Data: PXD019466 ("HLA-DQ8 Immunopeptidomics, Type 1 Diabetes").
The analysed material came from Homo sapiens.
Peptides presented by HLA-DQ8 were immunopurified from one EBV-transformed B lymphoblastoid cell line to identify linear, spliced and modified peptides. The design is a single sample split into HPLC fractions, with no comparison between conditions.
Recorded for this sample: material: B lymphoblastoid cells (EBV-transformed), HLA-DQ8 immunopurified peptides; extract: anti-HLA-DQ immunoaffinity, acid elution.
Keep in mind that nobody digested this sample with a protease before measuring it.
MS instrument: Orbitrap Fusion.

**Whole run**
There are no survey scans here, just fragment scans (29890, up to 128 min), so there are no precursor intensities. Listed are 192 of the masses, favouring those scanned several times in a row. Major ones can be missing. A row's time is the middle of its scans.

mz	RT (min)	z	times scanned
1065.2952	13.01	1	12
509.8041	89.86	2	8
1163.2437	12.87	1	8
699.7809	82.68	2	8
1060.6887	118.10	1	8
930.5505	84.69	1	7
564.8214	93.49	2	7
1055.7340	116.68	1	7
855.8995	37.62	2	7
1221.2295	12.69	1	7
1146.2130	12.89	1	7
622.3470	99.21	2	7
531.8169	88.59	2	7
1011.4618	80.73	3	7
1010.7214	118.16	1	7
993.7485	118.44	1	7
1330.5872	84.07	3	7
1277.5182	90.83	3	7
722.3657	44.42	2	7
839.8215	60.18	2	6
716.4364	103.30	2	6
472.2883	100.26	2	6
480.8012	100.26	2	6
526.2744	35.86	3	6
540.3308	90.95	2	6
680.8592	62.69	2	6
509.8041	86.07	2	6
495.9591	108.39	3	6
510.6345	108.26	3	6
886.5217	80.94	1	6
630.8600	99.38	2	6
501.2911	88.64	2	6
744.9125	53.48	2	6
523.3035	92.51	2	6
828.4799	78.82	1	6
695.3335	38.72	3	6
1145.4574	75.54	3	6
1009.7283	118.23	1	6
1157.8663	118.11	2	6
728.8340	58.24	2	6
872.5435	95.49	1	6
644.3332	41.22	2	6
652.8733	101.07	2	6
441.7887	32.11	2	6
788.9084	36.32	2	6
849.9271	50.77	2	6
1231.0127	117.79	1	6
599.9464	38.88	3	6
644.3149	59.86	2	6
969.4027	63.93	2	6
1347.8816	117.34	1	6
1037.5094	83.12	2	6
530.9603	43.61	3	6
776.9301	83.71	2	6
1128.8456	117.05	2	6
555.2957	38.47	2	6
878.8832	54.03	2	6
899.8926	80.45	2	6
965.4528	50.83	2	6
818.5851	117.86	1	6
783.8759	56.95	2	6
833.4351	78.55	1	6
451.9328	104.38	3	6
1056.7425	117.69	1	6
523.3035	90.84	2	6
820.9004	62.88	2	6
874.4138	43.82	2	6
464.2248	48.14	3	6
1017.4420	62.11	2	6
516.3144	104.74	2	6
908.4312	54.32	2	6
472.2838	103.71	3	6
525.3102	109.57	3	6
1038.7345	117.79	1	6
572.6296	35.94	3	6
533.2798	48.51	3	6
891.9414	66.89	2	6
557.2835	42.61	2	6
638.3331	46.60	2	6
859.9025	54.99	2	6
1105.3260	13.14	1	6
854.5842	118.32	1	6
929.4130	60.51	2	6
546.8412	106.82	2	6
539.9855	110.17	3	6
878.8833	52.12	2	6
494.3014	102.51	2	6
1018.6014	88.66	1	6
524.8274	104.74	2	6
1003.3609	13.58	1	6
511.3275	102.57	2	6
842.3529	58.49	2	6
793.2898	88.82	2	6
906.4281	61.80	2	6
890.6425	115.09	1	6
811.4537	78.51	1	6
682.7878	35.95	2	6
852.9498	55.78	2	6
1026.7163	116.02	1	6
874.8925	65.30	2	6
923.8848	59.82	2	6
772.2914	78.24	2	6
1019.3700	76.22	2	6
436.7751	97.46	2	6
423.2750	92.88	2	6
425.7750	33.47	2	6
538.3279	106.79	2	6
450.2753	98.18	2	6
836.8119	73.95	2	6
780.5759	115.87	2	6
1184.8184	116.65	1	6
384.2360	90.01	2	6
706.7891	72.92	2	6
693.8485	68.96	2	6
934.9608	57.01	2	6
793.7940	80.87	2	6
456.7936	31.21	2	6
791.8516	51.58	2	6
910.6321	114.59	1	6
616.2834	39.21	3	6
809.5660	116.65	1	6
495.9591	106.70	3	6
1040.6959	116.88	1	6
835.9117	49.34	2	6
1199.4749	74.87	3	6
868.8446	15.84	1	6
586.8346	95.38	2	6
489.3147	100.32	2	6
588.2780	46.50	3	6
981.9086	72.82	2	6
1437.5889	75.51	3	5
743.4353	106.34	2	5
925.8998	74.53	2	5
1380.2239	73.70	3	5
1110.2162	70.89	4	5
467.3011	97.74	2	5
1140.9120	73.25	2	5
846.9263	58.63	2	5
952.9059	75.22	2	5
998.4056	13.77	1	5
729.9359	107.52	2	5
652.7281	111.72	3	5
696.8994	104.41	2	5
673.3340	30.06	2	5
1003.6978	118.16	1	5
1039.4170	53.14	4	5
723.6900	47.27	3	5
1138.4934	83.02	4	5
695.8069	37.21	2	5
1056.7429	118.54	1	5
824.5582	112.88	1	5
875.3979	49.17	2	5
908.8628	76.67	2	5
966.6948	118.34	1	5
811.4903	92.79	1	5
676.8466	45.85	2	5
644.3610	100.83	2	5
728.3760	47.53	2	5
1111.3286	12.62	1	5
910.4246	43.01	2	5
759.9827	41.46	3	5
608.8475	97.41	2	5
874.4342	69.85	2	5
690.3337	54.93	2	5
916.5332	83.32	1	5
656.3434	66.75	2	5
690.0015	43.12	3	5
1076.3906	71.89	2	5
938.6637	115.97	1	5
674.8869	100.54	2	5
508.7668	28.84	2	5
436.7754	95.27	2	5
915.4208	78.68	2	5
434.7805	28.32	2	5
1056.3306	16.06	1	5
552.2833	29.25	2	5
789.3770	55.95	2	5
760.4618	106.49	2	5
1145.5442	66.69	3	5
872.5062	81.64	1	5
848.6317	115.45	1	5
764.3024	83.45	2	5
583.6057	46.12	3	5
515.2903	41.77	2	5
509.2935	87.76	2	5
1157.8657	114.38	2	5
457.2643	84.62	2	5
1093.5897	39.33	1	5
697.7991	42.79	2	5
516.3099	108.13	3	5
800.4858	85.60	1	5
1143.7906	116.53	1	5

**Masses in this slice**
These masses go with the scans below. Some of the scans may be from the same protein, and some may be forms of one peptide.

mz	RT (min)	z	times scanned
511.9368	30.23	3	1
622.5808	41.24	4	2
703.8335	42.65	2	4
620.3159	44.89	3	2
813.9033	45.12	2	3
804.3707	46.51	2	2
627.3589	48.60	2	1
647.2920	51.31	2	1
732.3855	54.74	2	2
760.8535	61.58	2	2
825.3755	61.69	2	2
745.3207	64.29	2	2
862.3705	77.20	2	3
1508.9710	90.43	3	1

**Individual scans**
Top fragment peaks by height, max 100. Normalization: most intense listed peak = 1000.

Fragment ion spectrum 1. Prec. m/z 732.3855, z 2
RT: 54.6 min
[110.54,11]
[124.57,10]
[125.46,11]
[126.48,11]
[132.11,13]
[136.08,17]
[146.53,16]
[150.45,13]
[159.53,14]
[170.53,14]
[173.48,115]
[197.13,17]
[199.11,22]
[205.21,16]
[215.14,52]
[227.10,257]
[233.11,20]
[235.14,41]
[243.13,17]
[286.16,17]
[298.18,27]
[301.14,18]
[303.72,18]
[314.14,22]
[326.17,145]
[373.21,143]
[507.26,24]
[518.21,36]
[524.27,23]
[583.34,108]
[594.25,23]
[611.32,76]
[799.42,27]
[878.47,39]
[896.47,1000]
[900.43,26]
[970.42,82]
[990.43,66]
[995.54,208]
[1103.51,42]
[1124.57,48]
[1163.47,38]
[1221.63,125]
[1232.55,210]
Annotated peaks: y3 = 373.21; y5 = 583.34; y7 = 799.42; y8 = 896.47; y9 = 995.54; y11 = 1221.63; y11²⁺ = 611.32; b2 = 243.13; y8-H2O = 878.47; a2 = 215.14; internal VP = 197.13; internal PE-CO = 199.11; internal PE = 227.10; internal PSE = 314.14; internal PEV = 326.17; internal PSEPL = 524.27
Ranking: {"ELPEVPSEPLPEK": 0.99}
From: Charged multivesicular body protein 6 (CHMP6, Q96FZ7)

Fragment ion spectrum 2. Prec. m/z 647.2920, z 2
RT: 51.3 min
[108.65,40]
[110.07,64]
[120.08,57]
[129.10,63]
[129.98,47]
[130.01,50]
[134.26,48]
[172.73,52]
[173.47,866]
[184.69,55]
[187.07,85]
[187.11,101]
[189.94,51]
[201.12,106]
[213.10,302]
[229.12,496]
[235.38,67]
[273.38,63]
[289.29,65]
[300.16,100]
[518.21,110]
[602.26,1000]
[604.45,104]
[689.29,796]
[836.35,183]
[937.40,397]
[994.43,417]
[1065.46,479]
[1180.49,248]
Annotated peaks: y2 = 213.10; y5 = 602.26; y6 = 689.29; y7 = 836.35; y8 = 937.40; y9 = 994.43; y10 = 1065.46; y11 = 1180.49; b2 = 229.12; b3 = 300.16; a2 = 201.12; internal DA = 187.07; H immonium = 110.07; F immonium = 120.08
Ranking: {"IDAGTFSPYEHG": 0.99}
From: CTP synthase 1 (CTPS1, P17812) (or a close relative)

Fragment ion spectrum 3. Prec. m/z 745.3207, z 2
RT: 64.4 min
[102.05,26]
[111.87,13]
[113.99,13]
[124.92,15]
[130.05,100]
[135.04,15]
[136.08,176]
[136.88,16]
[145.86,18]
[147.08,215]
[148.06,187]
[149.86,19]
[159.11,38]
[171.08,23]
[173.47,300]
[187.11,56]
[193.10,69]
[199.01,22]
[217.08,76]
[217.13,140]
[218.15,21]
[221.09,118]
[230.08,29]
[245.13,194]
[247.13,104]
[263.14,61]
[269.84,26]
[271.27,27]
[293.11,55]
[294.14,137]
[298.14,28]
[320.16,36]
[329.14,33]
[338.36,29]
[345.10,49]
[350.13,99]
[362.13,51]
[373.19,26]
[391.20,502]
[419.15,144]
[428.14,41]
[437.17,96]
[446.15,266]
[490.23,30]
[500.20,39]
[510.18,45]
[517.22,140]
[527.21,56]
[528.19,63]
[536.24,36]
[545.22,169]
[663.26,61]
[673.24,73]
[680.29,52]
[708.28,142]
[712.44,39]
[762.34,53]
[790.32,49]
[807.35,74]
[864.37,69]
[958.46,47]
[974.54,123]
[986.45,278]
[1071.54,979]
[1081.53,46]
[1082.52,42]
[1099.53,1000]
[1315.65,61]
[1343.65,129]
Annotated peaks: y1 = 148.06; y2 = 247.13; b2 = 217.08; b4 = 446.15; b5 = 545.22; b6 = 708.28; b7 = 807.35; b8 = 864.37; y1-H2O = 130.05; b4-H2O = 428.14; b5-H2O = 527.21; b5-NH3 = 528.19; b7-NH3 = 790.32; a5 = 517.22; a6 = 680.29; internal YVG = 320.16; internal NDV = 329.14; internal DND = 345.10; internal GYE = 350.13; internal GYES = 437.17; E immonium = 102.05; Y immonium = 136.08
Ranking: {"TDNDVYVGYESVE": 0.99}
From: Heat shock 70 kDa protein 13 (HSPA13, P48723)

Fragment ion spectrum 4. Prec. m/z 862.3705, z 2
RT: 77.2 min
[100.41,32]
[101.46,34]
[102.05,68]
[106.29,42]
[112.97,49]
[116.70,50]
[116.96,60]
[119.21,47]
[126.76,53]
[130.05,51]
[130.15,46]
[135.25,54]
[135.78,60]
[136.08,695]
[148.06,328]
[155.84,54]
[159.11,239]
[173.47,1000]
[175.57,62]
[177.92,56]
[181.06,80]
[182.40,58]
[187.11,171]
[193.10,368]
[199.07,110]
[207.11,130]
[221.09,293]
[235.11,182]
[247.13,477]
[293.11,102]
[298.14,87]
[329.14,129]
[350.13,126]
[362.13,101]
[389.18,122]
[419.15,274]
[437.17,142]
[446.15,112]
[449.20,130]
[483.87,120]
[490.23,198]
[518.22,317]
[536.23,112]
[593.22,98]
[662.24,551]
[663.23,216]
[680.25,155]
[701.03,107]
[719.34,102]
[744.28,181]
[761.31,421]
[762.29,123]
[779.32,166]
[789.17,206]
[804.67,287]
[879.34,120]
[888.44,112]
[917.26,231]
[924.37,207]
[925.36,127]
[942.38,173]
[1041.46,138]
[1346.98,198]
Against scan 3, the neutral mass is about 234.10 Da heavier. Shared peaks include that scan's y1 and y2. Moved by the same mass: that scan's b4 to 680.25 (b6 here), b5 to 779.32 (b7 here), b6 to 942.38 (b8 here), b7 to 1041.46 (b9 here).
Annotated peaks: y1 = 148.06; y2 = 247.13; b2 = 235.11; b6 = 680.25; b7 = 779.32; b8 = 942.38; b9 = 1041.46; y1-H2O = 130.05; b6-H2O = 662.24; b6-NH3 = 663.23; b7-H2O = 761.31; b7-NH3 = 762.29; b8-H2O = 924.37; b8-NH3 = 925.36; a2 = 207.11; internal NDV = 329.14; internal GYE = 350.13; internal GYES = 437.17; internal TDND = 446.15; internal VGYE = 449.20; E immonium = 102.05; Y immonium = 136.08
Ranking: {"SFTDNDVYVGYESVE": 0.99}
From: Heat shock 70 kDa protein 13 (HSPA13, P48723)

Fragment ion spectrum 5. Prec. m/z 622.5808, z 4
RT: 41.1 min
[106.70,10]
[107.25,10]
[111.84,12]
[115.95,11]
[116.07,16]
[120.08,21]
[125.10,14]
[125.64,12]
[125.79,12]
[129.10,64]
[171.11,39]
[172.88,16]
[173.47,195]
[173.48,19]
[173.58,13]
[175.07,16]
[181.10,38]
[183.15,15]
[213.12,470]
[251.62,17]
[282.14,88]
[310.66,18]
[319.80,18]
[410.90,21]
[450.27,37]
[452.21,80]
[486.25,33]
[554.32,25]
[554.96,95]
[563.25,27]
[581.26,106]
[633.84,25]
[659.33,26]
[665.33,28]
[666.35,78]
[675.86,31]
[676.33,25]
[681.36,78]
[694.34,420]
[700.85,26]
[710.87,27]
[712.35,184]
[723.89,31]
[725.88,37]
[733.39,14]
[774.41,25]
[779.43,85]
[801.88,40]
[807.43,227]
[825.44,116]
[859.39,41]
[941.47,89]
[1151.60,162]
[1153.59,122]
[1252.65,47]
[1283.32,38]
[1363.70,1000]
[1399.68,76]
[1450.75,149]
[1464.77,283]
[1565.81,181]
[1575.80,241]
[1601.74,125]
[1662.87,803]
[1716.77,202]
Annotated peaks: y1 = 116.07; y2 = 213.12; y7 = 681.36; y11 = 1153.59; y12²⁺ = 633.84; y13 = 1363.70; y14 = 1464.77; y15 = 1565.81; y16 = 1662.87; y16³⁺ = 554.96; b6 = 712.35; b7 = 825.44; y14-H2O²⁺ = 723.89; y15-H2O²⁺ = 774.41; b4-H2O = 452.21; b5-H2O = 581.26; b6-H2O = 694.34; b7-H2O = 807.43; internal KDEI = 486.25
Ranking: {"EPKDEILPTTPISEQKGGKPEPP": 0.90}
From: Small ribosomal subunit protein uS3 (RPS3, P23396)

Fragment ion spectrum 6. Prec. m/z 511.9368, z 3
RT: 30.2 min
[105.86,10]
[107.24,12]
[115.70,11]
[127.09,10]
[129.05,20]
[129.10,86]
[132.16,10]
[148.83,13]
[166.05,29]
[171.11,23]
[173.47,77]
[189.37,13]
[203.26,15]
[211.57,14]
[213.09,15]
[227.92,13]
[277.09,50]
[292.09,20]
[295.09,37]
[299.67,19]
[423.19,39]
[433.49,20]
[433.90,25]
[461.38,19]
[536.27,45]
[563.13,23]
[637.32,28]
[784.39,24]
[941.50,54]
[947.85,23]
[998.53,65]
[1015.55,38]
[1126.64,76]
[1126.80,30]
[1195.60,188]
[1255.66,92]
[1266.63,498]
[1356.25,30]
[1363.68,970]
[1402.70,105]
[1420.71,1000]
Annotated peaks: y1 = 166.05; y2 = 295.09; y3 = 423.19; y4 = 536.27; y5 = 637.32; y10 = 1195.60; y11 = 1266.63; y12 = 1363.68; y13 = 1420.71; b2 = 171.11; b10 = 998.53; y2-H2O = 277.09; y13-H2O = 1402.70
Ranking: {"IGPASRSVETLKEM(ox)": 0.99}
From: Pyruvate kinase PKM (PKM, P14618)

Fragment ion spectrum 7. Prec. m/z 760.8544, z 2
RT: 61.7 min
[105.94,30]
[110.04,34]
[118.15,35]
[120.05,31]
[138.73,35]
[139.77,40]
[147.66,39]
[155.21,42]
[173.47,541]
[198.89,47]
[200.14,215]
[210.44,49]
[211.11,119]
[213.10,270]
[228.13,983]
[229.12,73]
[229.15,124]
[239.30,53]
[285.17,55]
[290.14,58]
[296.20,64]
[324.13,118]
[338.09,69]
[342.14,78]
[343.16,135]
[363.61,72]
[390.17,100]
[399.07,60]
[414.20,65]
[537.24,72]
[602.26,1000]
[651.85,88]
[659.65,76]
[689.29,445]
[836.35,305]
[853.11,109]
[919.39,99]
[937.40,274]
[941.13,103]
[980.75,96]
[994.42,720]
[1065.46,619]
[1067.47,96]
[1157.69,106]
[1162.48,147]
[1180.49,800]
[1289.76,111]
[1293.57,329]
Relative to scan 2, this peptide measures about 227.12 Da heavier. The peaks in common include that scan's y2, y5, y6, y7, y8, y9, y10 and y11.
Annotated peaks: y2 = 213.10; y3 = 342.14; y5 = 602.26; y6 = 689.29; y7 = 836.35; y8 = 937.40; y9 = 994.42; y10 = 1065.46; y11 = 1180.49; y12 = 1293.57; b2 = 228.13; y3-H2O = 324.13; y8-H2O = 919.39; y11-H2O = 1162.48; b2-NH3 = 211.11; a2 = 200.14; internal ID = 229.12; internal NID = 343.16; internal PYE = 390.17; internal NIDA = 414.20
Ranking: {"INIDAGTFSPYEHG": 0.99}
From: CTP synthase 1 (CTPS1, P17812) (or a close relative)

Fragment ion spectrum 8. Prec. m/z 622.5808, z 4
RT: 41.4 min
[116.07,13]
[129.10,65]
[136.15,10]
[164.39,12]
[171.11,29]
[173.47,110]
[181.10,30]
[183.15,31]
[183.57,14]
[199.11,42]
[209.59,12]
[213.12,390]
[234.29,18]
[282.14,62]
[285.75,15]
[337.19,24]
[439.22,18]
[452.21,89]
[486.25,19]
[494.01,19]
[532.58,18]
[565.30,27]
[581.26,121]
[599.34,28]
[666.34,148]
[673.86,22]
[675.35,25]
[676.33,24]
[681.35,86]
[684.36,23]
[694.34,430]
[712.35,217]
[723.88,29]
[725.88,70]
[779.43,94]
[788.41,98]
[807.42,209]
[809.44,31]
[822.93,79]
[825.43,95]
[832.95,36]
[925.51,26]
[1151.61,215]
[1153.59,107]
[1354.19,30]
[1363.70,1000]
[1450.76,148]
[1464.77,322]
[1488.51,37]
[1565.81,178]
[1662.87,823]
The same precursor as scan 5 and at about the same time. Shared peaks include that scan's b7, y1, y2, y7, y11, y14, y15 and y16.
Annotated peaks: y1 = 116.07; y2 = 213.12; y4 = 439.22; y7 = 681.35; y8 = 809.44; y11 = 1153.59; y14 = 1464.77; y15 = 1565.81; y16 = 1662.87; b6 = 712.35; b7 = 825.43; y13-NH3²⁺ = 673.86; y14-H2O²⁺ = 723.88; y16-H2O²⁺ = 822.93; b3-H2O = 337.19; b4-H2O = 452.21; b5-H2O = 581.26; b6-H2O = 694.34; b7-H2O = 807.42; a2 = 199.11; internal KDEI = 486.25
Ranking: {"EPKDEILPTTPISEQKGGKPEPP": 0.98}
From: Small ribosomal subunit protein uS3 (RPS3, P23396)

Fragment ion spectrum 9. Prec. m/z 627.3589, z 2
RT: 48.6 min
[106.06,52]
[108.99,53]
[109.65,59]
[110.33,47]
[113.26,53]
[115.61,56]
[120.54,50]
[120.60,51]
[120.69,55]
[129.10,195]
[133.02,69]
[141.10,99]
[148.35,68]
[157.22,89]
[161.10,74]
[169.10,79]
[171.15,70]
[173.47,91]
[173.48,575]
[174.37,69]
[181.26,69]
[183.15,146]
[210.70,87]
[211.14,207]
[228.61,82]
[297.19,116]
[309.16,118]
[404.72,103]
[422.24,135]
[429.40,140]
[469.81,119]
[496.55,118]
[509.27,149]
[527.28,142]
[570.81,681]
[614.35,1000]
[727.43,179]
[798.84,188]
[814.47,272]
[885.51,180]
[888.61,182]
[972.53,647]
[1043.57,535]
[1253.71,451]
Annotated peaks: y6 = 614.35; y7 = 727.43; y8 = 814.47; y9 = 885.51; y10 = 972.53; y11 = 1043.57; y12²⁺ = 570.81; b2 = 211.14; b6 = 527.28; b5-H2O = 422.24; b6-H2O = 509.27; a2 = 183.15; parent = 1253.71; internal PA-CO = 141.10; internal PA = 169.10; internal PAK = 297.19
Ranking: {"LPASASLPAKADL": 0.99}
From: Amino acid transporter heavy chain SLC3A2 (SLC3A2, P08195)

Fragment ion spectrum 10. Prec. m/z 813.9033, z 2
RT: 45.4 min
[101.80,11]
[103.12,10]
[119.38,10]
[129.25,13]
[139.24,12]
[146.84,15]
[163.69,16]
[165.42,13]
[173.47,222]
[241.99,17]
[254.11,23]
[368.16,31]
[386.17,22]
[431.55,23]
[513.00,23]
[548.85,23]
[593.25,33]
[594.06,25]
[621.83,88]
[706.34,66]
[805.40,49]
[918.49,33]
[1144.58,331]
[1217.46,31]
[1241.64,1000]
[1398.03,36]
Annotated peaks: y5 = 593.25; y6 = 706.34; y7 = 805.40; y8 = 918.49; y10 = 1144.58; y11 = 1241.64; b4 = 386.17; b3-H2O = 254.11; b4-H2O = 368.16
Ranking: {"SPSNPPEIVISSRED": 0.90}
From: Small conductance calcium-activated potassium channel protein 3 (KCNN3, Q9UGI6)

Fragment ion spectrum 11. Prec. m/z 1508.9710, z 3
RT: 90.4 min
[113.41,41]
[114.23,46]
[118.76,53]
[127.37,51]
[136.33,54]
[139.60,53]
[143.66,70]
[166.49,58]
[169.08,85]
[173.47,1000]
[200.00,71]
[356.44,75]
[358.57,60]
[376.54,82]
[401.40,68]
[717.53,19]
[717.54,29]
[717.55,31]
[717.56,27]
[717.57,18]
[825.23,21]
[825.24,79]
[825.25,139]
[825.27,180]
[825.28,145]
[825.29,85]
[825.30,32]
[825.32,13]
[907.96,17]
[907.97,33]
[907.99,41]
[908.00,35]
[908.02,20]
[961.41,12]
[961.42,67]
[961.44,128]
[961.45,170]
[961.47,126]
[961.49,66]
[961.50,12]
Annotated peaks: nothing assigned
Ranking: unidentified

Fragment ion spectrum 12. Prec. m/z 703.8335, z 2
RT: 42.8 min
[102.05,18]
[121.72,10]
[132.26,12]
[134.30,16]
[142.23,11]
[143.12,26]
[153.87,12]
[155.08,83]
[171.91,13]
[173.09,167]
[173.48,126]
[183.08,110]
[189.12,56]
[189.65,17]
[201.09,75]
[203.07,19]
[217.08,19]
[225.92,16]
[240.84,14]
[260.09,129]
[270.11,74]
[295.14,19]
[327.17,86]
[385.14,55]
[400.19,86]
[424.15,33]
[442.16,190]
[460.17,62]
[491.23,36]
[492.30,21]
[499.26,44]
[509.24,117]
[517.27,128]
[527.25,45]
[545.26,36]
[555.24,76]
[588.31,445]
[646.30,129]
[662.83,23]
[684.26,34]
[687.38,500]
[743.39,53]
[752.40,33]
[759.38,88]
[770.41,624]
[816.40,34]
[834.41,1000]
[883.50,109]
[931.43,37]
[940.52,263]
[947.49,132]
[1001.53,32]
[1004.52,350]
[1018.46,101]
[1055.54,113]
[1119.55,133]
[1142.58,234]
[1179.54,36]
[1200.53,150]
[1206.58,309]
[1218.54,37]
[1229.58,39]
Annotated peaks: y2 = 189.12; y5 = 517.27; y6 = 588.31; y7 = 687.38; y8 = 834.41; y9 = 947.49; y10 = 1004.52; y11 = 1119.55; y12 = 1206.58; b2 = 201.09; b5 = 460.17; b12 = 1218.54; y5-H2O = 499.26; y8-CH4SO = 770.41; y8-H2O = 816.40; y9-CH4SO = 883.50; y10-CH4SO = 940.52; y11-CH4SO = 1055.54; y12-CH4SO = 1142.58; b2-H2O = 183.08; b3-H2O = 270.11; b4-H2O = 385.14; b5-H2O = 442.16; b6-H2O = 555.24; b12-H2O = 1200.53; a1 = 102.05; a2 = 173.09; internal SD = 203.07; internal SDG = 260.09; internal ARGD = 400.19
Ranking: {"EASDGIM(ox)VARGDLG": 0.99}
From: Pyruvate kinase PKM (PKM, P14618)

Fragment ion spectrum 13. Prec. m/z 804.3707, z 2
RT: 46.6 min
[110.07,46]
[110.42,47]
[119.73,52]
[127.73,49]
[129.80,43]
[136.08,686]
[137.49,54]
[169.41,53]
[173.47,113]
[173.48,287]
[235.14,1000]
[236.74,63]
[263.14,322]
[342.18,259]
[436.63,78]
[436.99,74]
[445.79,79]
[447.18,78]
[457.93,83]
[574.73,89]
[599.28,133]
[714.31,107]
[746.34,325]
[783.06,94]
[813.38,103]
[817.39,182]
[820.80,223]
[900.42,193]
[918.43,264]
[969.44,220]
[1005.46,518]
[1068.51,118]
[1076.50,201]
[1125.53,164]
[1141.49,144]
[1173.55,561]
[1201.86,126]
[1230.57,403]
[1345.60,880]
Annotated peaks: y3 = 342.18; y5 = 599.28; y6 = 746.34; y7 = 817.39; y8 = 918.43; y9 = 1005.46; y10 = 1076.50; y11 = 1173.55; y12 = 1230.57; y13 = 1345.60; b2 = 263.14; y8-H2O = 900.42; a2 = 235.14; H immonium = 110.07; Y immonium = 136.08
Ranking: {"YVDGPASTAFQEHVS": 0.99}
From: Lanosterol synthase (LSS, P48449)

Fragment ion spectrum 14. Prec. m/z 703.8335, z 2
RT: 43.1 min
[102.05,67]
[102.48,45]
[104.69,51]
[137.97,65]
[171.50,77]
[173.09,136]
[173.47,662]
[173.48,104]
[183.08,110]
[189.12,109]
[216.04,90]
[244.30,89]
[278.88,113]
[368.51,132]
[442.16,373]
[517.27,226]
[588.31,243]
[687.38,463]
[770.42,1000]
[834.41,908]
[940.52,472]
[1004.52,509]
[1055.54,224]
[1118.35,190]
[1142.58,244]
Same precursor as scan 12 and at about the same time. Recurring here: scan 12's y2, y5, y6, y7, y8 and y10.
Annotated peaks: y2 = 189.12; y5 = 517.27; y6 = 588.31; y7 = 687.38; y8 = 834.41; y10 = 1004.52; y8-CH4SO = 770.42; y10-CH4SO = 940.52; y11-CH4SO = 1055.54; y12-CH4SO = 1142.58; b2-H2O = 183.08; b5-H2O = 442.16; a1 = 102.05; a2 = 173.09
Ranking: {"EASDGIM(ox)VARGDLG": 0.90}
From: Pyruvate kinase PKM (PKM, P14618)

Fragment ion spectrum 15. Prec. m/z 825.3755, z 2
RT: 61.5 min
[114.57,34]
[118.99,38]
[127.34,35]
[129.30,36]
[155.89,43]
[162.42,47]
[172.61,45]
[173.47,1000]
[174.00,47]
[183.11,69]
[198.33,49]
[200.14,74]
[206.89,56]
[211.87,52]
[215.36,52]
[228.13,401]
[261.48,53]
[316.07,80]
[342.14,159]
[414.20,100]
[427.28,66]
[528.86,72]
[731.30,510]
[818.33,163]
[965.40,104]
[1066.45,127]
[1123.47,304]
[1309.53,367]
Relative to scan 7, this peptide measures about 129.04 Da heavier. Shared peaks include scan 7's b2. Moved by the same mass: scan 7's y2 to 342.14 (y3 here), y5 to 731.30 (y6 here), y6 to 818.33 (y7 here), y7 to 965.40 (y8 here), y8 to 1066.45 (y9 here).
Annotated peaks: y3 = 342.14; y6 = 731.30; y7 = 818.33; y8 = 965.40; y9 = 1066.45; y10 = 1123.47; y12 = 1309.53; b2 = 228.13; a2 = 200.14; internal NIDA = 414.20
Ranking: {"INIDAGTFSPYEHGE": 0.99}
From: CTP synthase 1 (CTPS1, P17812) (or a close relative)

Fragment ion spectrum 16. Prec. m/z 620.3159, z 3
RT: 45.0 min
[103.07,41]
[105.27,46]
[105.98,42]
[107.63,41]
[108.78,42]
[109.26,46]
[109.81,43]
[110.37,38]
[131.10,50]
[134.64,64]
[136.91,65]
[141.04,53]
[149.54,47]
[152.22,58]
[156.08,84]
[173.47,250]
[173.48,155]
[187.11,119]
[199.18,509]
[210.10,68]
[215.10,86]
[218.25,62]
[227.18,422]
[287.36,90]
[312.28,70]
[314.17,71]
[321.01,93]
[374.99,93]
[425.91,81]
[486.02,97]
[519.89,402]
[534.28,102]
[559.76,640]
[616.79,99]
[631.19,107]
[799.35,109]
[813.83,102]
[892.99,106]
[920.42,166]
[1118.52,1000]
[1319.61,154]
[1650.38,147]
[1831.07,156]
Annotated peaks: y1 = 156.08; y4 = 534.28; y7 = 920.42; y9 = 1118.52; y9²⁺ = 559.76; y10²⁺ = 616.79; y11 = 1319.61; b2 = 227.18; a2 = 199.18; internal VS = 187.11; internal VD = 215.10; internal VDV = 314.17
Ranking: {"ILVDVSNPTEQEHLQH": 0.90}
From: Metalloreductase STEAP3 (STEAP3, Q658P3)

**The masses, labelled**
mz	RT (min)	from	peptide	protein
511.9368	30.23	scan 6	IGPASRSVETLKEM(ox)	PKM
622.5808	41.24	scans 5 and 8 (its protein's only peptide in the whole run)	EPKDEILPTTPISEQKGGKPEPP	RPS3 (rests on one peptide)
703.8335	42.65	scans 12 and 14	EASDGIM(ox)VARGDLG	PKM
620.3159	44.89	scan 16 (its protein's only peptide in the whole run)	ILVDVSNPTEQEHLQH	STEAP3 (rests on one peptide)
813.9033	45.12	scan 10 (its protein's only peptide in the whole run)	SPSNPPEIVISSRED	KCNN3 (rests on one peptide)
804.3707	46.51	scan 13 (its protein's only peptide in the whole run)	YVDGPASTAFQEHVS	LSS (rests on one peptide)
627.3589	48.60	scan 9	LPASASLPAKADL	SLC3A2
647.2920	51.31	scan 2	IDAGTFSPYEHG	CTPS1 (or a close relative)
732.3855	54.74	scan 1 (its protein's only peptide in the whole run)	ELPEVPSEPLPEK	CHMP6 (rests on one peptide)
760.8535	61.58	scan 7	INIDAGTFSPYEHG	CTPS1 (or a close relative)
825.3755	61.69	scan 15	INIDAGTFSPYEHGE	CTPS1 (or a close relative)
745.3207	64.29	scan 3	TDNDVYVGYESVE	HSPA13
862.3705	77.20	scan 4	SFTDNDVYVGYESVE	HSPA13
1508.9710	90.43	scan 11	unassigned	-

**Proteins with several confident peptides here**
- Scans 2, 7 and 15: 3 peptides of CTP synthase 1 (CTPS1, P17812). These scans cover residues 43-57 of its 591 residues. Each could also come from a close relative.
- Scans 3 and 4: 2 peptides of Heat shock 70 kDa protein 13 (HSPA13, P48723). These scans cover residues 72-86 of its 471 residues.
- Scans 6, 12 and 14: 2 peptides of Pyruvate kinase PKM (PKM, P14618). These scans cover residues 51-64 and 285-298 of its 531 residues.